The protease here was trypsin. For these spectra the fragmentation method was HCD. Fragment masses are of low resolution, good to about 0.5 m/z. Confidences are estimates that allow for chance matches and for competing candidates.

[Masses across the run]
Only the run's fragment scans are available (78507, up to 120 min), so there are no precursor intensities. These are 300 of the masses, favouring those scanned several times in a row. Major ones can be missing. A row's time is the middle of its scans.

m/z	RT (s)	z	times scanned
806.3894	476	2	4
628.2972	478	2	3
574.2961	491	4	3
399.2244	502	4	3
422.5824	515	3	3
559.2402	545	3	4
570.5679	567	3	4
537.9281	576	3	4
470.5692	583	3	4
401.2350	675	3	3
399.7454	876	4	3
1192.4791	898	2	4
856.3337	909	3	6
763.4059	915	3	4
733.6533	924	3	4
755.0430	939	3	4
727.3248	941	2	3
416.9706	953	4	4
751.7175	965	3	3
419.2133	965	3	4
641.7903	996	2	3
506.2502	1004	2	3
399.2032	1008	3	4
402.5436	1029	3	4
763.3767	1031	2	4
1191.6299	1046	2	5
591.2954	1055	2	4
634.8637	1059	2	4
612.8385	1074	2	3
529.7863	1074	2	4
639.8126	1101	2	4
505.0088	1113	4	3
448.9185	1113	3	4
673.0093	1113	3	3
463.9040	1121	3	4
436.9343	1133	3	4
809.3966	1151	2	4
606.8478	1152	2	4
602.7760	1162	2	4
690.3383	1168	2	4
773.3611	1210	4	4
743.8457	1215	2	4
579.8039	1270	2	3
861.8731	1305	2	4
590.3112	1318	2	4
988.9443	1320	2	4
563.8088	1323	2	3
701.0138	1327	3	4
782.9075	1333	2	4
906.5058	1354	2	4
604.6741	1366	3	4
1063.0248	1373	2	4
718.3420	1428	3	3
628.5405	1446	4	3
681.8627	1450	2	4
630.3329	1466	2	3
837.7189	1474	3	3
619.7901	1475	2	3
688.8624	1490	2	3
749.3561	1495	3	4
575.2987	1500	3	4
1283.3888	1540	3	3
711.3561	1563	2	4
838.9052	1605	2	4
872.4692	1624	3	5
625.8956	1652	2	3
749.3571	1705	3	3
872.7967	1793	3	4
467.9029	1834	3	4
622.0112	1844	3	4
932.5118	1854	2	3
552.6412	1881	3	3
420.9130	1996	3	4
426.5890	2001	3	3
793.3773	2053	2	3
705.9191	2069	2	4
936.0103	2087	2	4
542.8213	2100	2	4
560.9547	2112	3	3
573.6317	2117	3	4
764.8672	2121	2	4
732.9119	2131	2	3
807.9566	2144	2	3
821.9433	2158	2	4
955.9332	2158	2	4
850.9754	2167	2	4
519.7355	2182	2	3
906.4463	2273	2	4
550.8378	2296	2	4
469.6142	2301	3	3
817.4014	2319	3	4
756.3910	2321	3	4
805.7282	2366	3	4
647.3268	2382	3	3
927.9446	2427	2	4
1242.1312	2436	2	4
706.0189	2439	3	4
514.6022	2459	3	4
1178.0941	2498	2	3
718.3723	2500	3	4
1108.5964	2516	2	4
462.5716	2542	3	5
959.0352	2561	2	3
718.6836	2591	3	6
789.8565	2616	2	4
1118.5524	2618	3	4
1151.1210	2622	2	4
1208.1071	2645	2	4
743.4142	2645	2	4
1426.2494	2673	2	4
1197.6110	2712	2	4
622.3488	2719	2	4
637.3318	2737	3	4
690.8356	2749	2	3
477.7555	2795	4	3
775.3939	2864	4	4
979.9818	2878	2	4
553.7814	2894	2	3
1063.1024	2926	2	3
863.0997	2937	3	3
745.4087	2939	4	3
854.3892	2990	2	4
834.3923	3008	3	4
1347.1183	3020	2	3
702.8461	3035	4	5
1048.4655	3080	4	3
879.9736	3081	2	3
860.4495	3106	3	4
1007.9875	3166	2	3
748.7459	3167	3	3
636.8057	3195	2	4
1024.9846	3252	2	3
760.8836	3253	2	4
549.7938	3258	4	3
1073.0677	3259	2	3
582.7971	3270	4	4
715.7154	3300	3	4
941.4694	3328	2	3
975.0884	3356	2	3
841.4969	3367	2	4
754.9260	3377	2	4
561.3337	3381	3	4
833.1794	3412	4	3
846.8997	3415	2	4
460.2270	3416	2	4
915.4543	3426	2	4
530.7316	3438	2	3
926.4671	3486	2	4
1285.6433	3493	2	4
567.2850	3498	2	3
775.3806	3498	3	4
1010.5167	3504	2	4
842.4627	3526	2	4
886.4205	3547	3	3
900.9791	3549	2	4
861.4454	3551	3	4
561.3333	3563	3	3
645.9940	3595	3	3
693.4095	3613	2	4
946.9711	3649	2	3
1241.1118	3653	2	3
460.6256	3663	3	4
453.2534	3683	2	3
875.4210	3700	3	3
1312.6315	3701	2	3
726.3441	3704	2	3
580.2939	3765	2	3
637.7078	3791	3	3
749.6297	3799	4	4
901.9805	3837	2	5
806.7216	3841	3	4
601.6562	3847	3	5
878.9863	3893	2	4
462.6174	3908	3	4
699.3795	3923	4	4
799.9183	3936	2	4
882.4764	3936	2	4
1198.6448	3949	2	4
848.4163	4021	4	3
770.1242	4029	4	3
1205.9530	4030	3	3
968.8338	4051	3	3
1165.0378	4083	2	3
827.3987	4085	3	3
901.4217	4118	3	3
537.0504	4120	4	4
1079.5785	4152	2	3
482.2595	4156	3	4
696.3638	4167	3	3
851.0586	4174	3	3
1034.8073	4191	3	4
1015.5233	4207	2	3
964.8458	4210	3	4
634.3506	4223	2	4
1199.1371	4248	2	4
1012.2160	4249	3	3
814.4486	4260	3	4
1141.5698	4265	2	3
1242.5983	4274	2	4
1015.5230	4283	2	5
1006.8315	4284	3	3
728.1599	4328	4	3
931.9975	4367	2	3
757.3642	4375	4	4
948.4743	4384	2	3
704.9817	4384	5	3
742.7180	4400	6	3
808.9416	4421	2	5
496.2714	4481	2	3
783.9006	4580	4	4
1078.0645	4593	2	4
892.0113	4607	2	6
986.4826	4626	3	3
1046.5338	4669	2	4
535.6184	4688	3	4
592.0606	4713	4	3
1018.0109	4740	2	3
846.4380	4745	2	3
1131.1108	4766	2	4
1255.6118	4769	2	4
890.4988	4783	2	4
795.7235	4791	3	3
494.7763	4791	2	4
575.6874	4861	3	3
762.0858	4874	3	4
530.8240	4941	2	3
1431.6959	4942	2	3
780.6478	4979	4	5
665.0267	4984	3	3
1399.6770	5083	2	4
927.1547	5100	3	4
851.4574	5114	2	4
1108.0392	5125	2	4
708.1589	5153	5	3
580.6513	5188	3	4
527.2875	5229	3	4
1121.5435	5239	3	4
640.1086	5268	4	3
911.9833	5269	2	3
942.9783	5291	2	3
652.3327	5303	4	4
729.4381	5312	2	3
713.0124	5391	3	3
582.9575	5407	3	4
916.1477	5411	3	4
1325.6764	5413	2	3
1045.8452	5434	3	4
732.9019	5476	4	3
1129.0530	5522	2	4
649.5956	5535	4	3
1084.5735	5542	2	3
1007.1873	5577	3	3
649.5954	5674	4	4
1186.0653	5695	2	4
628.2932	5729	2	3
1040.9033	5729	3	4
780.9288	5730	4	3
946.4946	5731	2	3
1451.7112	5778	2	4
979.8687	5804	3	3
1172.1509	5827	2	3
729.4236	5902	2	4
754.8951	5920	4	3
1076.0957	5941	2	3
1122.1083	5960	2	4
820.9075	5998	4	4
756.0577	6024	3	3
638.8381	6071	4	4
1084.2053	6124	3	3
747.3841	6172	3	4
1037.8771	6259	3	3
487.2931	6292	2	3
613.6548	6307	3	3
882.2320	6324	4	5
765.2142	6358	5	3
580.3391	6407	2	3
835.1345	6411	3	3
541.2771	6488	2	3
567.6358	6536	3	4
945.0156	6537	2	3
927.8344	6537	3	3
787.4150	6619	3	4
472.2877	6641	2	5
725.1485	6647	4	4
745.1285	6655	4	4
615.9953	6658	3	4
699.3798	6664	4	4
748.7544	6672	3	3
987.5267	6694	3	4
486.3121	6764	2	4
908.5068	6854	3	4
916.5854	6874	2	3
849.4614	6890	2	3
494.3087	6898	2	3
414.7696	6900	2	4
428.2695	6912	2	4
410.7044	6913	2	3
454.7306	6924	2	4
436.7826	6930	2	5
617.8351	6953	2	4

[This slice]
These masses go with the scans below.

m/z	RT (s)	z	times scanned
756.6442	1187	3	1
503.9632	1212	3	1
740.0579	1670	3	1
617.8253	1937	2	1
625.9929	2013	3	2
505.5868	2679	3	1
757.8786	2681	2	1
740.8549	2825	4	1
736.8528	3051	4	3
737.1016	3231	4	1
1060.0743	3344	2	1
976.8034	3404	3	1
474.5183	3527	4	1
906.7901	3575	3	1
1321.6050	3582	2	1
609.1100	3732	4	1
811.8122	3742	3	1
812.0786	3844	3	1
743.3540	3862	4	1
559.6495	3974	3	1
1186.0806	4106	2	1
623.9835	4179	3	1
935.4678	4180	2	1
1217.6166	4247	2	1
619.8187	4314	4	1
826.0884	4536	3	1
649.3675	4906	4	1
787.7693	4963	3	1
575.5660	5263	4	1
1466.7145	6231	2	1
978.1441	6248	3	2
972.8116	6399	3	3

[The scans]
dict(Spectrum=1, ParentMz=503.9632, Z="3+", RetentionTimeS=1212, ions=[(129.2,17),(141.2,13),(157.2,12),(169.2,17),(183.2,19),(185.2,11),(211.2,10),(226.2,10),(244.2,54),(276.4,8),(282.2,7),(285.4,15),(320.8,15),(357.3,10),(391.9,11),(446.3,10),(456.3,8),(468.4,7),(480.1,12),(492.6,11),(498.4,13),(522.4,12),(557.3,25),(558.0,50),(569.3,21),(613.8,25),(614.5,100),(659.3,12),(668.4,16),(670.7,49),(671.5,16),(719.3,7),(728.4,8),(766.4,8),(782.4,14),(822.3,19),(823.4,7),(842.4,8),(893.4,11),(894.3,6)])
Potential peptides:
#1 PLRTTVNNGTVLPK - 0.99
Peaks accounted for:
| m/z | ion |
|---|---|
| 244.2 | y2 |
| 357.3 | y3 |
| 456.3 | y4 |
| 557.3 | y5 |
| 614.5 | y6 |
| 728.4 | y7 |
| 842.4 | y8 |
| 211.2 | b2 |
| 569.3 | b5 |
| 285.4 | b5 2+ |
| 668.4 | b6 |
| 782.4 | b7 |
| 391.9 | b7 2+ |
| 129.2 | y1-H2O |
| 183.2 | a2 |

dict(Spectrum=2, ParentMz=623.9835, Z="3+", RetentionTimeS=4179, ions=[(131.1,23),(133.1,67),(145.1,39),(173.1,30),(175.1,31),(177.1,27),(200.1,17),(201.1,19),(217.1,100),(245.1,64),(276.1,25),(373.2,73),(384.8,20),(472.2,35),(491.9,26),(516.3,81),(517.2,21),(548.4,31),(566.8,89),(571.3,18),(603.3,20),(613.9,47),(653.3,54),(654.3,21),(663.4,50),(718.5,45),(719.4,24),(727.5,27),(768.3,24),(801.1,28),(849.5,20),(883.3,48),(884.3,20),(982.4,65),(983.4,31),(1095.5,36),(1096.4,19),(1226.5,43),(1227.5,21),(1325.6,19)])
Potential peptides:
#1 ATPFQVMIVDDHPLMR - 0.99
Peaks accounted for:
| m/z | ion |
|---|---|
| 175.1 | y1 |
| 516.3 | y4 |
| 653.3 | y5 |
| 768.3 | y6 |
| 384.8 | y6 2+ |
| 883.3 | y7 |
| 982.4 | y8 |
| 491.9 | y8 2+ |
| 1095.5 | y9 |
| 548.4 | y9 2+ |
| 1226.5 | y10 |
| 613.9 | y10 2+ |
| 1325.6 | y11 |
| 663.4 | y11 2+ |
| 727.5 | y12 2+ |
| 801.1 | y13 2+ |
| 849.5 | y14 2+ |
| 566.8 | y14 3+ |
| 173.1 | b2 |
| 145.1 | a2 |
| 654.3 | y5 M+1 |
| 884.3 | y7 M+1 |
| 983.4 | y8 M+1 |
| 1096.4 | y9 M+1 |
| 1227.5 | y10 M+1 |

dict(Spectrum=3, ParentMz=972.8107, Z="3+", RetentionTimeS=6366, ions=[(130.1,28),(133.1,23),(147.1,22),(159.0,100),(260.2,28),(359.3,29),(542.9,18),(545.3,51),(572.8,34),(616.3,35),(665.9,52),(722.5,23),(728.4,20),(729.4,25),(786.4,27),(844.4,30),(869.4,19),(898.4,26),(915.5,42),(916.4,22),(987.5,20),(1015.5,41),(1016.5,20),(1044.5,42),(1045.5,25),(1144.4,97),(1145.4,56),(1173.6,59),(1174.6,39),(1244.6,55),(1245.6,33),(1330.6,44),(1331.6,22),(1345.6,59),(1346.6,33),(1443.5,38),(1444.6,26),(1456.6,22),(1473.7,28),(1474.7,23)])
Potential peptides:
#1 MDPTRGQSAAEWLQTAEEADIAWVLK - 0.99
Peaks accounted for:
| m/z | ion |
|---|---|
| 147.1 | y1 |
| 260.2 | y2 |
| 359.3 | y3 |
| 545.3 | y4 |
| 616.3 | y5 |
| 729.4 | y6 |
| 844.4 | y7 |
| 915.5 | y8 |
| 1044.5 | y9 |
| 1173.6 | y10 |
| 1244.6 | y11 |
| 1345.6 | y12 |
| 1473.7 | y13 |
| 1015.5 | b10 |
| 1144.4 | b11 |
| 572.8 | b11 2+ |
| 1330.6 | b12 |
| 665.9 | b12 2+ |
| 1443.5 | b13 |
| 722.5 | b13 2+ |
| 130.1 | y1-NH3 |
| 898.4 | y8-NH3 |
| 1456.6 | y13-NH3 |
| 728.4 | y13-H2O 2+ |
| 786.4 | b14 2+ or b7 |
| 987.5 | y17 2+ or a10 |
| 159.0 | imm W |
| 1016.5 | b10 M+1 |
| 1045.5 | y9 M+1 |
| 1145.4 | b11 M+1 |
| 1174.6 | y10 M+1 |
| 1245.6 | y11 M+1 |
| 1331.6 | b12 M+1 |
| 1346.6 | y12 M+1 |
| 1444.6 | b13 M+1 |
| 1474.7 | y13 M+1 |

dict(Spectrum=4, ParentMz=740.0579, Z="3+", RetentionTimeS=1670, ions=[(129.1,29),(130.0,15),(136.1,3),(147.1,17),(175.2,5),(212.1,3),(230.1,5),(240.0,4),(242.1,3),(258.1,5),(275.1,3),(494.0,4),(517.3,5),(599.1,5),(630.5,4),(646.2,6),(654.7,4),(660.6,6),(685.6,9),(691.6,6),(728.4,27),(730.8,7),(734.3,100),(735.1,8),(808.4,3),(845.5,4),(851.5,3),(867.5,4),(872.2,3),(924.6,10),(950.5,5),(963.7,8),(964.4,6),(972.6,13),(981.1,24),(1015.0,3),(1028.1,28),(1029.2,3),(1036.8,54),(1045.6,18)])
Potential peptides:
#1 QELNYLWREERPEVTKK - 0.99
Peaks accounted for:
| m/z | ion |
|---|---|
| 147.1 | y1 |
| 275.1 | y2 |
| 494.0 | y8 2+ |
| 867.5 | y13 2+ |
| 924.6 | y14 2+ |
| 981.1 | y15 2+ |
| 1045.6 | y16 2+ |
| 258.1 | b2 |
| 972.6 | b15 2+ |
| 1036.8 | b16 2+ |
| 129.1 | y1-H2O |
| 240.0 | b2-H2O |
| 963.7 | b15-H2O 2+ |
| 685.6 | b16-H2O 3+ |
| 230.1 | a2 |
| 734.3 | precursor-H2O 3+ |
| 136.1 | imm Y |

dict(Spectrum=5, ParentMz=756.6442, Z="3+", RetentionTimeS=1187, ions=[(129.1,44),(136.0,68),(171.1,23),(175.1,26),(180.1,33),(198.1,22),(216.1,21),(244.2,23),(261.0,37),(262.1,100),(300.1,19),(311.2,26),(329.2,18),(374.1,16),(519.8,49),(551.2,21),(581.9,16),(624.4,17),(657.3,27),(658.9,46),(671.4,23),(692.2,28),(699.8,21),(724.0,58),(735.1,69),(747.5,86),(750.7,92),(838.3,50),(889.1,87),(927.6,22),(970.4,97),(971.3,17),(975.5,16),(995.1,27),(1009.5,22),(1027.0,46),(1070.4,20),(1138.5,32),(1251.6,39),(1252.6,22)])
Potential peptides:
#1 QSIYTEDDYDERSDSSDSR - 0.99
Peaks accounted for:
| m/z | ion |
|---|---|
| 175.1 | y1 |
| 262.1 | y2 |
| 551.2 | y5 |
| 519.8 | y9 2+ |
| 658.9 | y11 2+ |
| 838.3 | y14 2+ |
| 889.1 | y15 2+ |
| 970.4 | y16 2+ |
| 1027.0 | y17 2+ |
| 1070.4 | y18 2+ |
| 216.1 | b2 |
| 329.2 | b3 |
| 244.2 | y2-H2O |
| 198.1 | b2-H2O |
| 311.2 | b3-H2O |
| 671.4 | b11-H2O 2+ |
| 995.1 | b17-H2O 2+ |
| 750.7 | precursor-H2O 3+ |
| 136.0 | imm Y |

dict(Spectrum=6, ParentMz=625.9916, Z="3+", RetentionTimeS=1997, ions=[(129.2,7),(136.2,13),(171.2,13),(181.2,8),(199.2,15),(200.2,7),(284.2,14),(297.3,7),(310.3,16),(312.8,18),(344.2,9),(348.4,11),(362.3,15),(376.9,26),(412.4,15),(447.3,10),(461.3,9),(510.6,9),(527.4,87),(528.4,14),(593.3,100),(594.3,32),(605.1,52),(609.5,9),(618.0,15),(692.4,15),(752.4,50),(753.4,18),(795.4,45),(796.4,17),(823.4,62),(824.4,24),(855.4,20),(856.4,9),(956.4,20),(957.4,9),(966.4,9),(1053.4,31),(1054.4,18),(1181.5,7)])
Potential peptides: no reliable match

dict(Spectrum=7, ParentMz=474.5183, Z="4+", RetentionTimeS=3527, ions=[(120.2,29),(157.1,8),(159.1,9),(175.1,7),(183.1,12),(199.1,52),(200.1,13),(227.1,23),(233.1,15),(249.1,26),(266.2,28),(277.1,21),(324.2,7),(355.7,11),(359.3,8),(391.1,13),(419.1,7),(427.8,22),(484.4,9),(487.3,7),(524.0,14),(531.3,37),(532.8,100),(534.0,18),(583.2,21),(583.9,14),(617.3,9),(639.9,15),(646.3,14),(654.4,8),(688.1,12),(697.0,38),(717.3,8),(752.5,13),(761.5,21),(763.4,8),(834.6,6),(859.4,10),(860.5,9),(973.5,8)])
Potential peptides:
#1 ILFENLTPLHAN[+0.9840]SRLR - 0.90
Peaks accounted for:
| m/z | ion |
|---|---|
| 175.1 | y1 |
| 531.3 | y4 |
| 266.2 | y4 2+ |
| 646.3 | y5 |
| 324.2 | y5 2+ |
| 717.3 | y6 |
| 359.3 | y6 2+ |
| 427.8 | y7 2+ |
| 484.4 | y8 2+ |
| 532.8 | y9 2+ |
| 355.7 | y9 3+ |
| 583.2 | y10 2+ |
| 639.9 | y11 2+ |
| 697.0 | y12 2+ |
| 761.5 | y13 2+ |
| 227.1 | b2 |
| 617.3 | b5 |
| 157.1 | y1-H2O |
| 524.0 | y9-H2O 2+ |
| 688.1 | y12-H2O 2+ |
| 752.5 | y13-H2O 2+ |
| 199.1 | a2 |
| 120.2 | imm F |

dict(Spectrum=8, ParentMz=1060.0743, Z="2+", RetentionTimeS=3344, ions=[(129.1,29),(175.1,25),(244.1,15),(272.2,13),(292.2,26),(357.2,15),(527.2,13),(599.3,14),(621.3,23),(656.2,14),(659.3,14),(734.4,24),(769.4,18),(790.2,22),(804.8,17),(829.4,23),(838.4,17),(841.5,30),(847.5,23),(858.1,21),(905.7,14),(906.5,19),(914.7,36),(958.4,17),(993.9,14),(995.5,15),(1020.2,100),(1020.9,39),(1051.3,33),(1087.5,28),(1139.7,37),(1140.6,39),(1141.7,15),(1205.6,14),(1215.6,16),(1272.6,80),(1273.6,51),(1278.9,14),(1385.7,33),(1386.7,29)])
Potential peptides:
#1 YKITDIIGKEEGLGAENLR - 0.99
Peaks accounted for:
| m/z | ion |
|---|---|
| 175.1 | y1 |
| 659.3 | y6 |
| 958.4 | y9 |
| 1087.5 | y10 |
| 1215.6 | y11 |
| 1272.6 | y12 |
| 1385.7 | y13 |
| 858.1 | y16 2+ |
| 914.7 | y17 2+ |
| 292.2 | b2 |
| 621.3 | b5 |
| 734.4 | b6 |
| 847.5 | b7 |
| 599.3 | y11-H2O 2+ |
| 829.4 | y8 or b7-H2O |
| 1051.3 | precursor-H2O 2+ |
| 1273.6 | y12 M+1 |
| 1386.7 | y13 M+1 |

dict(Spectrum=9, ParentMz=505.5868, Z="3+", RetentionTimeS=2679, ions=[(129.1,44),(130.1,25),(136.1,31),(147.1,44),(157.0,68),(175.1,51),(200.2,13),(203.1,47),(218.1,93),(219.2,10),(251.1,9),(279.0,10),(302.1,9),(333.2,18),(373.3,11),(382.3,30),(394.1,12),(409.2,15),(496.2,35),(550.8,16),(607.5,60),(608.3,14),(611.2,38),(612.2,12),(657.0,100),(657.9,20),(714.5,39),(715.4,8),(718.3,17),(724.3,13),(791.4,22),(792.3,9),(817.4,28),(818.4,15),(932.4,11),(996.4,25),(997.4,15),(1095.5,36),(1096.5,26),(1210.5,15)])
Potential peptides:
#1 SDVLRGYLDYDAK - 0.99
Peaks accounted for:
| m/z | ion |
|---|---|
| 147.1 | y1 |
| 218.1 | y2 |
| 333.2 | y3 |
| 496.2 | y4 |
| 611.2 | y5 |
| 724.3 | y6 |
| 550.8 | y9 2+ |
| 607.5 | y10 2+ |
| 657.0 | y11 2+ |
| 714.5 | y12 2+ |
| 203.1 | b2 |
| 302.1 | b3 |
| 791.4 | b7 |
| 129.1 | y1-H2O |
| 200.2 | y2-H2O |
| 175.1 | a2 |
| 136.1 | imm Y |
| 612.2 | y5 M+1 |
| 792.3 | b7 M+1 |

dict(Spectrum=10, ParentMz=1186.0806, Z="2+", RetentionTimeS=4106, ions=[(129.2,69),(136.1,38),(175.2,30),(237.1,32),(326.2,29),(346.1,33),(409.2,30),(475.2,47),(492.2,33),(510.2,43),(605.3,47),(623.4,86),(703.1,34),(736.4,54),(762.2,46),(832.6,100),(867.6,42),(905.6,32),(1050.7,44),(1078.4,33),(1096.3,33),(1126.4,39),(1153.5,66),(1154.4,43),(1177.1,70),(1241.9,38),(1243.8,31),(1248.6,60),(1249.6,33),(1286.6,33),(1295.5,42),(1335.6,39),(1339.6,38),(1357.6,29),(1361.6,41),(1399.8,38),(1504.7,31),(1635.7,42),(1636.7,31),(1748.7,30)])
Potential peptides:
#1 ALSHTLLMFDNFYDVEEKAK - 0.99
Peaks accounted for:
| m/z | ion |
|---|---|
| 346.1 | y3 |
| 475.2 | y4 |
| 1357.6 | y11 |
| 1504.7 | y12 |
| 1635.7 | y13 |
| 1748.7 | y14 |
| 1050.7 | y17 2+ |
| 409.2 | b4 |
| 510.2 | b5 |
| 623.4 | b6 |
| 736.4 | b7 |
| 867.6 | b8 |
| 129.2 | y1-H2O |
| 492.2 | b5-H2O |
| 605.3 | b6-H2O |
| 1177.1 | precursor-H2O 2+ |
| 136.1 | imm Y |
| 1636.7 | y13 M+1 |

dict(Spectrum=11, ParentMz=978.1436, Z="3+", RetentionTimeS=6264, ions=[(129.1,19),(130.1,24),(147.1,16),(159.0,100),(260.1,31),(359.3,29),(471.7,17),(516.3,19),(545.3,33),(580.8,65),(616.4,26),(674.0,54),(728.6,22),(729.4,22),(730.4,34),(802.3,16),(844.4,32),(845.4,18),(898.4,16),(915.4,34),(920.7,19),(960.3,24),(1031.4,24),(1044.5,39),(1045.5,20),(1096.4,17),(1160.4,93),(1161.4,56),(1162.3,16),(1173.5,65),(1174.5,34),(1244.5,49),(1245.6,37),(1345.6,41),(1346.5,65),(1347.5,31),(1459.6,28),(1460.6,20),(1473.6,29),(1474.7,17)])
Compared with scan 3, the neutral mass is about 16.00 Da heavier. The peaks in common include that scan's y6, y7, y8, y9, y10, y11, y12 and y13. Shifted by that mass, divided by the ion's charge: that scan's b10 to 1031.4, b11 to 1160.4, b11 2+ to 580.8, b12 to 1346.5, b12 2+ to 674.0.
Potential peptides:
#1 M[+15.9949]DPTRGQSAAEWLQTAEEADIAWVLK - 0.99
Peaks accounted for:
| m/z | ion |
|---|---|
| 147.1 | y1 |
| 260.1 | y2 |
| 359.3 | y3 |
| 545.3 | y4 |
| 616.4 | y5 |
| 729.4 | y6 |
| 844.4 | y7 |
| 915.4 | y8 |
| 1044.5 | y9 |
| 1173.5 | y10 |
| 1244.5 | y11 |
| 1345.6 | y12 |
| 1473.6 | y13 |
| 802.3 | b7 |
| 960.3 | b9 |
| 1031.4 | b10 |
| 516.3 | b10 2+ |
| 1160.4 | b11 |
| 580.8 | b11 2+ |
| 1346.5 | b12 |
| 674.0 | b12 2+ |
| 1459.6 | b13 |
| 730.4 | b13 2+ |
| 129.1 | y1-H2O |
| 898.4 | y8-NH3 |
| 471.7 | b9-H2O 2+ |
| 159.0 | imm W |
| 845.4 | y7 M+1 |
| 1045.5 | y9 M+1 |
| 1161.4 | b11 M+1 |
| 1174.5 | y10 M+1 |
| 1245.6 | y11 M+1 |
| 1347.5 | b12 M+1 |
| 1460.6 | b13 M+1 |
| 1474.7 | y13 M+1 |

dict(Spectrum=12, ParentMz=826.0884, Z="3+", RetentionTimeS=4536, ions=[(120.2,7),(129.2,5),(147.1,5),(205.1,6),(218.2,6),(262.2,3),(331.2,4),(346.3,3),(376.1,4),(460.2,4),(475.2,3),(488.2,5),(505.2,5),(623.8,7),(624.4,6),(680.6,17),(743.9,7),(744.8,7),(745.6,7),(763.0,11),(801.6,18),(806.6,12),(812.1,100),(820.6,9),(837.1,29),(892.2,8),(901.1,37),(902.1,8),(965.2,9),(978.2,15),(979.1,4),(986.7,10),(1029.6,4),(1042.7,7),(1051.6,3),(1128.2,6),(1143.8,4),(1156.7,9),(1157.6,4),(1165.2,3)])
Potential peptides:
#1 FGGNEK[+43.0058]QALELPRELFEEQAK - 0.90
Peaks accounted for:
| m/z | ion |
|---|---|
| 147.1 | y1 |
| 218.2 | y2 |
| 346.3 | y3 |
| 475.2 | y4 |
| 623.8 | y10 2+ |
| 680.6 | y11 2+ |
| 801.6 | y13 2+ |
| 837.1 | y14 2+ |
| 901.1 | y15 2+ |
| 986.7 | y16 2+ |
| 1165.2 | y20 2+ |
| 205.1 | b2 |
| 262.2 | b3 |
| 376.1 | b4 |
| 505.2 | b5 |
| 806.6 | b14 2+ |
| 129.2 | y1-H2O |
| 892.2 | y15-H2O 2+ |
| 1156.7 | b20-H2O 2+ or y20-NH3 2+ |

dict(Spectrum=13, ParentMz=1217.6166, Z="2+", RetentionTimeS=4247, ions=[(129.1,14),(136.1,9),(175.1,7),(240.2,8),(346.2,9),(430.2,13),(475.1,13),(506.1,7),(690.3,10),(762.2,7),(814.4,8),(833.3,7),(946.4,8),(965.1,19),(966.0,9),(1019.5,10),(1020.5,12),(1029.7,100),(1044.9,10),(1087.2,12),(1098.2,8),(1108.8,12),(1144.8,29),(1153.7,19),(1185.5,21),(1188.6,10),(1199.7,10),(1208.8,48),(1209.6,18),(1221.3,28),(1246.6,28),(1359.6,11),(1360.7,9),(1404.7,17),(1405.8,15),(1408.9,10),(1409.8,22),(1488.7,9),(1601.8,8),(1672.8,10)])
Potential peptides:
#1 FGGN[+0.9840]EKQALELPRELFEEQAK - 0.95
Peaks accounted for:
| m/z | ion |
|---|---|
| 346.2 | y3 |
| 475.1 | y4 |
| 1246.6 | y10 |
| 1359.6 | y11 |
| 1488.7 | y12 |
| 1601.8 | y13 |
| 1672.8 | y14 |
| 965.1 | y16 2+ |
| 1029.7 | y17 2+ |
| 1087.2 | y18 2+ |
| 506.1 | b5 |
| 762.2 | b7 |
| 833.3 | b8 |
| 946.4 | b9 |
| 1188.6 | b11 |
| 1044.9 | b18 2+ |
| 129.1 | y1-H2O |
| 1020.5 | y17-H2O 2+ |
| 1208.8 | precursor-H2O 2+ |
| 1360.7 | y11 M+1 |

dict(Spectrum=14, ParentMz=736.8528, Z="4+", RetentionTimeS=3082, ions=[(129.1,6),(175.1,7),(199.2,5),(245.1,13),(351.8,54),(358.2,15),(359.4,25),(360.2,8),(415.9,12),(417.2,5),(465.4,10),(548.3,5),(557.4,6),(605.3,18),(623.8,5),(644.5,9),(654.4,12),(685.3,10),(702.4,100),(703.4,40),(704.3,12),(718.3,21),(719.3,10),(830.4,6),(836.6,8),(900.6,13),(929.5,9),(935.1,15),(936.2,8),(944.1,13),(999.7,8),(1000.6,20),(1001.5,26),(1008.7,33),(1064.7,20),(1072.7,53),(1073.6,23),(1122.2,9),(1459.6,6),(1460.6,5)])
Potential peptides:
#1 MRHYEIVFM[+15.9949]VHPDQSEQVPGMIER - 0.98
Peaks accounted for:
| m/z | ion |
|---|---|
| 175.1 | y1 |
| 417.2 | y3 |
| 548.3 | y4 |
| 605.3 | y5 |
| 702.4 | y6 |
| 351.8 | y6 2+ |
| 359.4 | b5 2+ |
| 830.4 | b6 |
| 415.9 | b6 2+ |
| 1459.6 | b11 |
| 836.6 | b13 2+ |
| 900.6 | b14 2+ |
| 944.1 | b15 2+ |
| 1072.7 | b17 2+ |
| 1122.2 | b18 2+ |
| 685.3 | y6-NH3 |
| 465.4 | b7 2+ or y8 2+ |
| 929.5 | y8 or b7 |
| 935.1 | y16 2+ or b15-H2O 2+ |
| 999.7 | b16-H2O 2+ or y17-H2O 2+ |
| 1008.7 | y17 2+ or b16 2+ |
| 703.4 | y6 M+1 |
| 1460.6 | b11 M+1 |

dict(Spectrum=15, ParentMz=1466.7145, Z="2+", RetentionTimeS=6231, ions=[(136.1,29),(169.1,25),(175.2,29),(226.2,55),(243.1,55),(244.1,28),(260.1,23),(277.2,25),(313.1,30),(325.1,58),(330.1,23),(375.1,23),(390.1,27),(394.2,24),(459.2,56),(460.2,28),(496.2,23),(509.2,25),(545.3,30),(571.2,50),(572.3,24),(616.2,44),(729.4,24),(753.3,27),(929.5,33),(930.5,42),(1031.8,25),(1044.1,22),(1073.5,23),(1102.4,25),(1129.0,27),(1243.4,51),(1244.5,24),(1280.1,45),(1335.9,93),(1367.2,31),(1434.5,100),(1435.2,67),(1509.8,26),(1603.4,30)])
The same neutral mass as scan 11, in a different charge state. The peaks in common include scan 11's y2, y4, y5 and y6.
Potential peptides:
#1 M[+15.9949]DPTRGQSAAEWLQTAEEADIAWVLK - 0.90
Peaks accounted for:
| m/z | ion |
|---|---|
| 260.1 | y2 |
| 545.3 | y4 |
| 616.2 | y5 |
| 729.4 | y6 |
| 1335.9 | y24 2+ |
| 1102.4 | b20 2+ |
| 243.1 | y2-NH3 |

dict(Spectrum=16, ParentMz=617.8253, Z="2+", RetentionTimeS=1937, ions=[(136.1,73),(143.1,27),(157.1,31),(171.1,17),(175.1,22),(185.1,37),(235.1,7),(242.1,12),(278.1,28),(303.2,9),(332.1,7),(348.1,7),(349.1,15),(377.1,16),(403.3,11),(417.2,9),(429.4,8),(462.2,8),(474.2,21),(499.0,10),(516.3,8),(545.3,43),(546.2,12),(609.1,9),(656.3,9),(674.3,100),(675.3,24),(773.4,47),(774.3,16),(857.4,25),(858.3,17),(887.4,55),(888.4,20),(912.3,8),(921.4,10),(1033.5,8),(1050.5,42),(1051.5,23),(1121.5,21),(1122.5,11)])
Potential peptides:
#1 IAYNVEAARVE - 0.99
Peaks accounted for:
| m/z | ion |
|---|---|
| 403.3 | y3 |
| 474.2 | y4 |
| 545.3 | y5 |
| 674.3 | y6 |
| 773.4 | y7 |
| 887.4 | y8 |
| 1050.5 | y9 |
| 1121.5 | y10 |
| 185.1 | b2 |
| 348.1 | b3 |
| 462.2 | b4 |
| 656.3 | y6-H2O |
| 1033.5 | y9-NH3 |
| 157.1 | a2 |
| 609.1 | precursor-H2O 2+ |
| 136.1 | imm Y |
| 546.2 | y5 M+1 |
| 675.3 | y6 M+1 |
| 774.3 | y7 M+1 |
| 888.4 | y8 M+1 |
| 1051.5 | y9 M+1 |
| 1122.5 | y10 M+1 |

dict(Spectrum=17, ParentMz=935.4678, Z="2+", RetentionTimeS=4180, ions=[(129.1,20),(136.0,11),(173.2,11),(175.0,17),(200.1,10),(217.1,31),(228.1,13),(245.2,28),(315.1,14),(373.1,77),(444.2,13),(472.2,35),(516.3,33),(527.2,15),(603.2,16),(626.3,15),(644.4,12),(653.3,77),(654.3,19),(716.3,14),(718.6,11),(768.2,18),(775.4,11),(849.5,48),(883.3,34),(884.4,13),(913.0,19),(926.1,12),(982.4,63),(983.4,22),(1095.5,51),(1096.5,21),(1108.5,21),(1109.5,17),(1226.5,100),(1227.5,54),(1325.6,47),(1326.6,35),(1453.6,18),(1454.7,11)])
Same neutral mass as scan 2, at another charge and at about the same time. Recurring here: scan 2's y5, y6, y7, y8, y9, y10, y11 and y14 2+.
Potential peptides:
#1 ATPFQVMIVDDHPLMR - 0.99
Peaks accounted for:
| m/z | ion |
|---|---|
| 175.0 | y1 |
| 516.3 | y4 |
| 653.3 | y5 |
| 768.2 | y6 |
| 883.3 | y7 |
| 982.4 | y8 |
| 1095.5 | y9 |
| 1226.5 | y10 |
| 1325.6 | y11 |
| 1453.6 | y12 |
| 849.5 | y14 2+ |
| 173.2 | b2 |
| 644.4 | b6 |
| 775.4 | b7 |
| 527.2 | b5-H2O |
| 626.3 | b6-H2O |
| 654.3 | y5 M+1 |
| 884.4 | y7 M+1 |
| 983.4 | y8 M+1 |
| 1096.5 | y9 M+1 |
| 1227.5 | y10 M+1 |
| 1326.6 | y11 M+1 |
| 1454.7 | y12 M+1 |

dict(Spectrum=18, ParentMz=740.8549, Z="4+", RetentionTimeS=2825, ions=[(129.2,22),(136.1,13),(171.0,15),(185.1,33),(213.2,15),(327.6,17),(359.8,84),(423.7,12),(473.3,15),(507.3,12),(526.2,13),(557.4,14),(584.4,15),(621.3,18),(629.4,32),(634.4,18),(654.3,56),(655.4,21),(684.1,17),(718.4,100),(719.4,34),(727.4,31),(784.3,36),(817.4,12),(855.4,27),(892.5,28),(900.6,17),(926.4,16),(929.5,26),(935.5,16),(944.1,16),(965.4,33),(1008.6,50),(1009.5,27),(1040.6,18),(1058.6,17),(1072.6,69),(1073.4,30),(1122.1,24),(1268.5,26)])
Potential peptides:
#1 MRHYEIVFM[+15.9949]VHPDQSEQVPGM[+15.9949]IER - 0.45
#2 M[+15.9949]RHYEIVFMVHPDQSEQVPGM[+15.9949]IER - 0.40
Peaks accounted for under the best match:
| m/z | ion |
|---|---|
| 621.3 | y5 |
| 718.4 | y6 |
| 817.4 | y7 |
| 473.3 | y8 2+ |
| 629.4 | y16 3+ |
| 1268.5 | y21 2+ |
| 213.2 | b3 2+ |
| 929.5 | b7 |
| 900.6 | b14 2+ |
| 1008.6 | b16 2+ |
| 1072.6 | b17 2+ |
| 1122.1 | b18 2+ |
| 1058.6 | b8-H2O |
| 944.1 | b15 2+ or y23 3+ |
| 136.1 | imm Y |
| 719.4 | y6 M+1 |

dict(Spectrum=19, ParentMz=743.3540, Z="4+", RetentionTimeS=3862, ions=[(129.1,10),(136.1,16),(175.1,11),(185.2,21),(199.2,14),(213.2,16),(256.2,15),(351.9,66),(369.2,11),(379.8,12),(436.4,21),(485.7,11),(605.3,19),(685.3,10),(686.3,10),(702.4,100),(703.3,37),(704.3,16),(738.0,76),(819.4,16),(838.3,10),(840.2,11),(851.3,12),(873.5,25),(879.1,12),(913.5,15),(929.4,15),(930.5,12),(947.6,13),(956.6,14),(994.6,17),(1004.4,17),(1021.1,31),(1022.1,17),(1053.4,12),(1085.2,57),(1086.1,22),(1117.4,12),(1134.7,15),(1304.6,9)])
Compared with scan 14, the neutral mass is about 26.00 Da heavier. The peaks in common include scan 14's y1, y5, y6 and y6 2+. Shifted by that mass, divided by the ion's charge: that scan's b14 2+ to 913.5.
Potential peptides:
#1 [+42.0106]-MRHYEIVFMVHPDQSEQVPGMIER - 0.90
Peaks accounted for:
| m/z | ion |
|---|---|
| 175.1 | y1 |
| 605.3 | y5 |
| 702.4 | y6 |
| 351.9 | y6 2+ |
| 929.4 | y8 |
| 738.0 | y19 3+ |
| 913.5 | b14 2+ |
| 1021.1 | b16 2+ |
| 1085.2 | b17 2+ |
| 685.3 | y6-NH3 |
| 136.1 | imm Y |
| 703.3 | y6 M+1 |

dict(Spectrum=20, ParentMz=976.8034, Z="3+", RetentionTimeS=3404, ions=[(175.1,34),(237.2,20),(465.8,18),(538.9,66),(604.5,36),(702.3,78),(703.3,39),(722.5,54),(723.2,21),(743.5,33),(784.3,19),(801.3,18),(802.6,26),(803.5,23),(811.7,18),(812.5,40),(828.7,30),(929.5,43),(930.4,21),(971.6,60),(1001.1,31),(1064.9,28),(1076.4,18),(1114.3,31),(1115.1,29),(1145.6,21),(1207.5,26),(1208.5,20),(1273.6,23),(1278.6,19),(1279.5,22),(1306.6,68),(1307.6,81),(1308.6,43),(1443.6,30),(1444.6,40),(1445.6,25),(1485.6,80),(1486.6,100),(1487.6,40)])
Compared with scan 14, the neutral mass is about 15.99 Da lighter. Recurring here: that scan's y1 and y6. Shifted by that mass, divided by the ion's charge: that scan's b11 to 1443.6, b13 2+ to 828.7, b17 2+ to 1064.9, b18 2+ to 1114.3.
Potential peptides:
#1 MRHYEIVFMVHPDQSEQVPGMIER - 0.90
Peaks accounted for:
| m/z | ion |
|---|---|
| 175.1 | y1 |
| 702.3 | y6 |
| 801.3 | y7 |
| 929.5 | y8 |
| 1145.6 | y10 |
| 1273.6 | y11 |
| 1485.6 | y13 |
| 743.5 | y13 2+ |
| 811.7 | y14 2+ |
| 1076.4 | b8 |
| 538.9 | b8 2+ |
| 1207.5 | b9 |
| 604.5 | b9 2+ |
| 1306.6 | b10 |
| 1443.6 | b11 |
| 722.5 | b11 2+ |
| 828.7 | b13 2+ |
| 1064.9 | b17 2+ |
| 1114.3 | b18 2+ |
| 784.3 | y7-NH3 |
| 1278.6 | a10 |
| 703.3 | y6 M+1 |
| 930.4 | y8 M+1 |
| 1208.5 | b9 M+1 |

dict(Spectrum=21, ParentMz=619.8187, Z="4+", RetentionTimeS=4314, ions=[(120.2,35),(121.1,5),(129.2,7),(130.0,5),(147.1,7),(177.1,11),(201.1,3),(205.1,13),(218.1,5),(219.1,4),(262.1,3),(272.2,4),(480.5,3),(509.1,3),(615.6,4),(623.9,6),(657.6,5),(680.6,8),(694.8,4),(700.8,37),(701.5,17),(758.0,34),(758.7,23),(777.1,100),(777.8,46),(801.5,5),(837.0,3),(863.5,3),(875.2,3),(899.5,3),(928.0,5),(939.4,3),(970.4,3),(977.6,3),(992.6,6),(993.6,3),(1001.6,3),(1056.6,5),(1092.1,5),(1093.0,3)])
Same neutral mass as scan 12, at another charge, but 4 min earlier. The peaks in common include scan 12's b2, b3, y1, y2, y10 2+, y11 2+, y13 2+ and y14 2+.
Potential peptides:
#1 FGGNEK[+43.0058]QALELPRELFEEQAK - 0.70
#2 another sequence or form - 0.30
Peaks accounted for:
| m/z | ion |
|---|---|
| 147.1 | y1 |
| 218.1 | y2 |
| 623.9 | y10 2+ |
| 680.6 | y11 2+ |
| 801.5 | y13 2+ |
| 837.0 | y14 2+ |
| 701.5 | y17 3+ |
| 758.0 | y19 3+ |
| 777.1 | y20 3+ |
| 205.1 | b2 |
| 262.1 | b3 |
| 875.2 | b8 |
| 863.5 | b15 2+ |
| 1001.6 | b17 2+ |
| 777.8 | b20 3+ |
| 129.2 | y1-H2O |
| 201.1 | y2-NH3 |
| 977.6 | y16-H2O 2+ |
| 970.4 | b9-H2O |
| 928.0 | b16-H2O 2+ |
| 992.6 | b17-H2O 2+ |
| 177.1 | a2 |
| 120.2 | imm F |

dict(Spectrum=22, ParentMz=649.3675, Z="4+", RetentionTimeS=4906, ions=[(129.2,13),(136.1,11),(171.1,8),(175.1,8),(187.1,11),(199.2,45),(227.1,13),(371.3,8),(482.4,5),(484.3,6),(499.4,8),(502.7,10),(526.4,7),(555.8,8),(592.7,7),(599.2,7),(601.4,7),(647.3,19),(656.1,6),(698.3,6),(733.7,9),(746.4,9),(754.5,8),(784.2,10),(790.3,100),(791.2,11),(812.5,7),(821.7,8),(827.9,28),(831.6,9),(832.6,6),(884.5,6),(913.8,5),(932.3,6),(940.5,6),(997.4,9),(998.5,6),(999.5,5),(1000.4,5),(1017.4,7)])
Potential peptides:
#1 IISLGREYPVDQLINHVYLPVR - 0.99
Peaks accounted for:
| m/z | ion |
|---|---|
| 175.1 | y1 |
| 371.3 | y3 |
| 647.3 | y5 |
| 746.4 | y6 |
| 997.4 | y8 |
| 499.4 | y8 2+ |
| 913.8 | y15 2+ |
| 827.9 | y21 3+ |
| 227.1 | b2 |
| 932.3 | b8 |
| 199.2 | a2 |
| 555.8 | y9 2+ or b10-H2O 2+ |
| 733.7 | y12 2+ or b13-H2O 2+ |
| 790.3 | y20 3+ or b14-H2O 2+ |
| 136.1 | imm Y |
| 998.5 | y8 M+1 |

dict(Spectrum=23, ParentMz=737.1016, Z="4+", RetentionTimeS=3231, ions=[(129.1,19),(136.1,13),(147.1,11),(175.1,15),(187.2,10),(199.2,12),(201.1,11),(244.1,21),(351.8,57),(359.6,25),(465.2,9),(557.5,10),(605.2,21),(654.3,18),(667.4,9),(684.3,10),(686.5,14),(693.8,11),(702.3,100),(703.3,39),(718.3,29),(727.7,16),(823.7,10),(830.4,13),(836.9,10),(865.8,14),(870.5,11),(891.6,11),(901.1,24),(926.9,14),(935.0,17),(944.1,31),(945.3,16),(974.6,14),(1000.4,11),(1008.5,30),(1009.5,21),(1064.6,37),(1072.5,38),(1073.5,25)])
Potential peptides:
#1 MR[+0.9840]HYEIVFM[+15.9949]VHPDQSEQVPGMIER - 0.50
#2 MRHYEIVFM[+15.9949]VHPDQSEQVPGMIER as its M+1 isotope - 0.35
#3 another sequence or form - 0.15
Peaks accounted for under the best match:
| m/z | ion |
|---|---|
| 175.1 | y1 |
| 605.2 | y5 |
| 702.3 | y6 |
| 351.8 | y6 2+ |
| 465.2 | y8 2+ |
| 935.0 | y16 2+ |
| 1008.5 | y17 2+ |
| 718.3 | b5 |
| 359.6 | b5 2+ |
| 836.9 | b13 2+ |
| 901.1 | b14 2+ |
| 944.1 | b15 2+ |
| 1072.5 | b17 2+ |
| 684.3 | y6-H2O |
| 136.1 | imm Y |
| 703.3 | y6 M+1 |

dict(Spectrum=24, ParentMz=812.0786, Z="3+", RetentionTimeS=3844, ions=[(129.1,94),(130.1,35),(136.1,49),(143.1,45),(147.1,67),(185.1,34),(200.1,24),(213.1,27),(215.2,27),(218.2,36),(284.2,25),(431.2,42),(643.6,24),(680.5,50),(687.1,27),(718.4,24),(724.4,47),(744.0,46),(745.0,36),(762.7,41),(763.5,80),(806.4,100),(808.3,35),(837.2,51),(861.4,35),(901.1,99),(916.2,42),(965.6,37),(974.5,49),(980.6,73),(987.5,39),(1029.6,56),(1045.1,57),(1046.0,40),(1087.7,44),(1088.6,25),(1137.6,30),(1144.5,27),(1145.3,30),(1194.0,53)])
Relative to scan 12, the neutral mass is about 42.03 Da lighter. The peaks in common include that scan's y1, y2, y11 2+, y14 2+ and y15 2+.
Potential peptides:
#1 FGGN[+0.9840]EKQALELPRELFEEQAK - 0.60
#2 FGGNEKQ[+0.9840]ALELPRELFEEQAK - 0.30
Peaks accounted for under the best match:
| m/z | ion |
|---|---|
| 147.1 | y1 |
| 218.2 | y2 |
| 680.5 | y11 2+ |
| 837.2 | y14 2+ |
| 901.1 | y15 2+ |
| 1029.6 | y17 2+ |
| 687.1 | y17 3+ |
| 643.6 | b12 2+ |
| 916.2 | b16 2+ |
| 980.6 | b17 2+ |
| 1045.1 | b18 2+ |
| 129.1 | y1-H2O |
| 200.1 | y2-H2O |
| 763.5 | b20 3+ or y20 3+ |
| 1144.5 | y20 2+ or b20 2+ |
| 806.4 | precursor-H2O 3+ |

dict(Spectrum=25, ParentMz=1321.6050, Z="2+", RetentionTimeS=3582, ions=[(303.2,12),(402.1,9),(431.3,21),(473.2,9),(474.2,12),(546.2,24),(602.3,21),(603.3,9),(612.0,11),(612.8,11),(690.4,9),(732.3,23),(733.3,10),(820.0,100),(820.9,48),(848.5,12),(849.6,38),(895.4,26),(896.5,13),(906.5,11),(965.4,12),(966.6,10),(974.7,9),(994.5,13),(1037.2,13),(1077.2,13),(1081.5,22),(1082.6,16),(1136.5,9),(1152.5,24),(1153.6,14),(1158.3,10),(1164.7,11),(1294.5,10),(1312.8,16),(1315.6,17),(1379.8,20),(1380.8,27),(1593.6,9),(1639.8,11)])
Potential peptides:
#1 QFNTGSQTADNYYASVYSVDQGVK - 0.90
Peaks accounted for:
| m/z | ion |
|---|---|
| 303.2 | y3 |
| 431.3 | y4 |
| 546.2 | y5 |
| 732.3 | y7 |
| 895.4 | y8 |
| 994.5 | y9 |
| 1081.5 | y10 |
| 1152.5 | y11 |
| 1315.6 | y12 |
| 473.2 | b4-H2O |
| 474.2 | b4-NH3 |
| 1136.5 | a11 |
| 1312.8 | precursor-H2O 2+ |
| 733.3 | y7 M+1 |
| 896.5 | y8 M+1 |
| 1082.6 | y10 M+1 |
| 1153.6 | y11 M+1 |

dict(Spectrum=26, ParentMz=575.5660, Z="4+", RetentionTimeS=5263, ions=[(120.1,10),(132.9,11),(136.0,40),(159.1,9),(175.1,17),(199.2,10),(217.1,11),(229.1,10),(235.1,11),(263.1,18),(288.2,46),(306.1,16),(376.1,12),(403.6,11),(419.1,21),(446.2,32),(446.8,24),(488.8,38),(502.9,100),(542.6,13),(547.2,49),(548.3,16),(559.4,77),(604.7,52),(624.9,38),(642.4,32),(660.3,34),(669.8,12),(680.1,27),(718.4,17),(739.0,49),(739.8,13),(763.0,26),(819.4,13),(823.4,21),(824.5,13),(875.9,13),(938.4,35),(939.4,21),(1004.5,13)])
Potential peptides:
#1 IAREHGGIGLIMIDYLQLMR - 0.99
Peaks accounted for:
| m/z | ion |
|---|---|
| 175.1 | y1 |
| 306.1 | y2 |
| 419.1 | y3 |
| 547.2 | y4 |
| 660.3 | y5 |
| 823.4 | y6 |
| 938.4 | y7 |
| 446.2 | b9 2+ |
| 1004.5 | b10 |
| 502.9 | b10 2+ |
| 559.4 | b11 2+ |
| 624.9 | b12 2+ |
| 739.0 | b14 2+ |
| 288.2 | y2-H2O |
| 642.4 | y5-H2O |
| 136.0 | imm Y |
| 548.3 | y4 M+1 |
| 824.5 | y6 M+1 |
| 939.4 | y7 M+1 |

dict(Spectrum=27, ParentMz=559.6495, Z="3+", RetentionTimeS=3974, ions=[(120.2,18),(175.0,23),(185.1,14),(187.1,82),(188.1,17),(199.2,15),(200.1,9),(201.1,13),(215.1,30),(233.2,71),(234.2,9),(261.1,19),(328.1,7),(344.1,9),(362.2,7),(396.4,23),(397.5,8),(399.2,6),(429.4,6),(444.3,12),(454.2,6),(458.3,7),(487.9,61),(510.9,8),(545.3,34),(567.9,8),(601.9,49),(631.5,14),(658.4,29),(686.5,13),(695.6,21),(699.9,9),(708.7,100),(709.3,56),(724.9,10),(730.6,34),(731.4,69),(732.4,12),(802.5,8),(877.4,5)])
Potential peptides:
#1 FITIIN[+0.9840]NTLSDIRR - 0.85
#2 FITIINN[+0.9840]TLSDIRR - 0.15
Peaks accounted for under the best match:
| m/z | ion |
|---|---|
| 175.0 | y1 |
| 444.3 | y3 |
| 487.9 | y8 2+ |
| 545.3 | y9 2+ |
| 601.9 | y10 2+ |
| 658.4 | y11 2+ |
| 708.7 | y12 2+ |
| 510.9 | y13 3+ |
| 261.1 | b2 |
| 362.2 | b3 |
| 699.9 | y12-H2O 2+ |
| 344.1 | b3-H2O |
| 458.3 | b4-NH3 |
| 233.2 | a2 |
| 120.2 | imm F |

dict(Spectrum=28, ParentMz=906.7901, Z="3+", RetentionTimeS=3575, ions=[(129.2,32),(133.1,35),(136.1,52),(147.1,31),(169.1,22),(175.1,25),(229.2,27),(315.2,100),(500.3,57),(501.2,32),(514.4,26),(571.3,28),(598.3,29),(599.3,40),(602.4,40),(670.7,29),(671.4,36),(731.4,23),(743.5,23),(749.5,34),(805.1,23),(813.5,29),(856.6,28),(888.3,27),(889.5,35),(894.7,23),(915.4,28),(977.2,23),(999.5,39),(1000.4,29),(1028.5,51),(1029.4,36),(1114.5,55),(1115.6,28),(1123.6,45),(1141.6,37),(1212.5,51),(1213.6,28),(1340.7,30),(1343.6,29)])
Potential peptides:
#1 AEGDRTTPSIIAYTQDGETLVGQPAK - 0.99
Peaks accounted for:
| m/z | ion |
|---|---|
| 147.1 | y1 |
| 315.2 | y3 |
| 500.3 | y5 |
| 599.3 | y6 |
| 813.5 | y8 |
| 999.5 | y10 |
| 1114.5 | y11 |
| 1343.6 | y13 |
| 731.4 | b7 |
| 915.4 | b9 |
| 1028.5 | b10 |
| 1141.6 | b11 |
| 571.3 | b11 2+ |
| 1212.5 | b12 |
| 1123.6 | b11-H2O |
| 136.1 | imm Y |
| 1000.4 | y10 M+1 |
| 1029.4 | b10 M+1 |
| 1115.6 | y11 M+1 |
| 1213.6 | b12 M+1 |

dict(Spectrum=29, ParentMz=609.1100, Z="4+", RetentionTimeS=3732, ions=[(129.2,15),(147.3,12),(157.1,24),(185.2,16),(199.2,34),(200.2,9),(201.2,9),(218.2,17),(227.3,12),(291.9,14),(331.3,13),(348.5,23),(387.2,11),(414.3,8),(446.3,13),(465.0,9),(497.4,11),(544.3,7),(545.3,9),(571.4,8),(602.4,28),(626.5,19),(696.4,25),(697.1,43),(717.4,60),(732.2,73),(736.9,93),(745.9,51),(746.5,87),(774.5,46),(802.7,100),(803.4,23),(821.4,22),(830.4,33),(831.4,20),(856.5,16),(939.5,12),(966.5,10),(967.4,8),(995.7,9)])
Potential peptides:
#1 LLNRLIEPTRGQVLIDGVDIAK - 0.99
Peaks accounted for:
| m/z | ion |
|---|---|
| 147.3 | y1 |
| 218.2 | y2 |
| 331.3 | y3 |
| 446.3 | y4 |
| 545.3 | y5 |
| 602.4 | y6 |
| 717.4 | y7 |
| 830.4 | y8 |
| 856.5 | y16 2+ |
| 571.4 | y16 3+ |
| 774.5 | y21 3+ |
| 227.3 | b2 |
| 497.4 | b4 |
| 696.4 | b12 2+ |
| 465.0 | b12 3+ |
| 745.9 | b13 2+ |
| 802.7 | b14 2+ |
| 129.2 | y1-H2O |
| 199.2 | a2 |
| 831.4 | y8 M+1 |

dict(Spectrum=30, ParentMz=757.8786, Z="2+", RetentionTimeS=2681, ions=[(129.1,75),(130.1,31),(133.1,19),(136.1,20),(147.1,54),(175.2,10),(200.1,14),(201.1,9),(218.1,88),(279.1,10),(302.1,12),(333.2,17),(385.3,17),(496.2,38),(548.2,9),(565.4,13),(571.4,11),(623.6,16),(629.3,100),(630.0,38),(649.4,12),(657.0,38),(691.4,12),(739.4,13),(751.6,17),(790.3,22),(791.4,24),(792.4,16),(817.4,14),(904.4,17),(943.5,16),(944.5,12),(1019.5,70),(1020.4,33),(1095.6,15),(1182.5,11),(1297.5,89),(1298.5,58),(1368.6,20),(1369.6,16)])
The same neutral mass as scan 9, at another charge and at about the same time. The peaks in common include scan 9's b3, b7, y1, y2, y3, y4 and y11 2+.
Potential peptides:
#1 SDVLRGYLDYDAK - 0.99
Peaks accounted for:
| m/z | ion |
|---|---|
| 147.1 | y1 |
| 218.1 | y2 |
| 333.2 | y3 |
| 496.2 | y4 |
| 657.0 | y11 2+ |
| 302.1 | b3 |
| 571.4 | b5 |
| 791.4 | b7 |
| 904.4 | b8 |
| 1019.5 | b9 |
| 1182.5 | b10 |
| 1297.5 | b11 |
| 649.4 | b11 2+ |
| 1368.6 | b12 |
| 129.1 | y1-H2O |
| 200.1 | y2-H2O |
| 175.2 | a2 |
| 136.1 | imm Y |
| 792.4 | b7 M+1 |
| 1020.4 | b9 M+1 |
| 1298.5 | b11 M+1 |
| 1369.6 | b12 M+1 |

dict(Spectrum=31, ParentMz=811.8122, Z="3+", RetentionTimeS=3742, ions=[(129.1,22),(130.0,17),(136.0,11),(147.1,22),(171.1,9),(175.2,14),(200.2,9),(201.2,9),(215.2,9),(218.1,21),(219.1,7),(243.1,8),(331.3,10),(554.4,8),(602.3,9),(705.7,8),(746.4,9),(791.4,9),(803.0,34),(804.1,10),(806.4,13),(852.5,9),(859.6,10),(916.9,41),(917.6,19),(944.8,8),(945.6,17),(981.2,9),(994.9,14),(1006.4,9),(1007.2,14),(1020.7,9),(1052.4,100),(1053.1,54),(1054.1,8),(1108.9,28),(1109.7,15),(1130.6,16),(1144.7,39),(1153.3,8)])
Same neutral mass as scan 29, in a different charge state and at about the same time. Recurring here: scan 29's y1, y2, y3 and y6.
Potential peptides:
#1 LLNRLIEPTRGQVLIDGVDIAK - 0.90
Peaks accounted for:
| m/z | ion |
|---|---|
| 147.1 | y1 |
| 218.1 | y2 |
| 331.3 | y3 |
| 602.3 | y6 |
| 791.4 | y15 2+ |
| 171.1 | b3 2+ |
| 852.5 | b7 |
| 746.4 | b13 2+ |
| 916.9 | b16 2+ |
| 944.8 | b17 2+ |
| 994.9 | b18 2+ |
| 1052.4 | b19 2+ |
| 1108.9 | b20 2+ |
| 129.1 | y1-H2O |
| 200.2 | y2-H2O |

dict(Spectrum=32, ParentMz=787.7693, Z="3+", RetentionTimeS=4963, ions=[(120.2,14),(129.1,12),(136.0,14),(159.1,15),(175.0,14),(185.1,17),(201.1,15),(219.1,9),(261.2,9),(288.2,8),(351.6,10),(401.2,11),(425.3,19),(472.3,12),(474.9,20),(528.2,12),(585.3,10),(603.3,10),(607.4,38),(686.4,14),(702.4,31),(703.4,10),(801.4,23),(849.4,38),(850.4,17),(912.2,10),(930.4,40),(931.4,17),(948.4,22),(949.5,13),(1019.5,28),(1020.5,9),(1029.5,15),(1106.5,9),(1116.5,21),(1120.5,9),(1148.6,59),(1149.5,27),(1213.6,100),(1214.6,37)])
Potential peptides:
#1 RFQK[+43.0058]VFVAEPSVEDTIAILR - 0.90
Peaks accounted for:
| m/z | ion |
|---|---|
| 175.0 | y1 |
| 288.2 | y2 |
| 401.2 | y3 |
| 201.1 | y3 2+ |
| 472.3 | y4 |
| 585.3 | y5 |
| 686.4 | y6 |
| 801.4 | y7 |
| 930.4 | y8 |
| 1029.5 | y9 |
| 1116.5 | y10 |
| 1213.6 | y11 |
| 607.4 | y11 2+ |
| 603.3 | b4 |
| 702.4 | b5 |
| 351.6 | b5 2+ |
| 849.4 | b6 |
| 425.3 | b6 2+ |
| 948.4 | b7 |
| 474.9 | b7 2+ |
| 1019.5 | b8 |
| 1148.6 | b9 |
| 129.1 | a1 |
| 703.4 | b5 M+1 |
| 850.4 | b6 M+1 |
| 931.4 | y8 M+1 |
| 949.5 | b7 M+1 |
| 1020.5 | b8 M+1 |
| 1149.5 | b9 M+1 |
| 1214.6 | y11 M+1 |

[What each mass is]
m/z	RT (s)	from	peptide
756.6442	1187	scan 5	QSIYTEDDYDERSDSSDSR
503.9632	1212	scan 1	PLRTTVNNGTVLPK
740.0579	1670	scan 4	QELNYLWREERPEVTKK
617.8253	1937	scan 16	IAYNVEAARVE
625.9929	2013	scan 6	not assigned
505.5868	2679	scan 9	SDVLRGYLDYDAK
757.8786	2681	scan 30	SDVLRGYLDYDAK
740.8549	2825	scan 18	MRHYEIVFM[+15.9949]VHPDQSEQVPGM[+15.9949]IER (site uncertain)
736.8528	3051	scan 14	MRHYEIVFM[+15.9949]VHPDQSEQVPGMIER
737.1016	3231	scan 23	MR[+0.9840]HYEIVFM[+15.9949]VHPDQSEQVPGMIER (modification uncertain)
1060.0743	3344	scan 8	YKITDIIGKEEGLGAENLR
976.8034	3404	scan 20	MRHYEIVFMVHPDQSEQVPGMIER
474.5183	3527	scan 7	ILFENLTPLHAN[+0.9840]SRLR
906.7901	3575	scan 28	AEGDRTTPSIIAYTQDGETLVGQPAK
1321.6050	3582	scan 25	QFNTGSQTADNYYASVYSVDQGVK
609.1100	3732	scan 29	LLNRLIEPTRGQVLIDGVDIAK
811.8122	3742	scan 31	LLNRLIEPTRGQVLIDGVDIAK
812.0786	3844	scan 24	FGGN[+0.9840]EKQALELPRELFEEQAK (site uncertain)
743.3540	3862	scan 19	[+42.0106]-MRHYEIVFMVHPDQSEQVPGMIER
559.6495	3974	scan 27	FITIIN[+0.9840]NTLSDIRR (site uncertain)
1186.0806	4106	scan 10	ALSHTLLMFDNFYDVEEKAK
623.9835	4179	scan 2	ATPFQVMIVDDHPLMR
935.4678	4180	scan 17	ATPFQVMIVDDHPLMR
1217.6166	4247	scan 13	FGGN[+0.9840]EKQALELPRELFEEQAK
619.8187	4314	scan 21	FGGNEK[+43.0058]QALELPRELFEEQAK (uncertain)
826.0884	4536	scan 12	FGGNEK[+43.0058]QALELPRELFEEQAK
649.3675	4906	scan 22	IISLGREYPVDQLINHVYLPVR
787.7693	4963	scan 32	RFQK[+43.0058]VFVAEPSVEDTIAILR
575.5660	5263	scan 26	IAREHGGIGLIMIDYLQLMR
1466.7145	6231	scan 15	M[+15.9949]DPTRGQSAAEWLQTAEEADIAWVLK
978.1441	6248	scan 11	M[+15.9949]DPTRGQSAAEWLQTAEEADIAWVLK
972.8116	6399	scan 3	MDPTRGQSAAEWLQTAEEADIAWVLK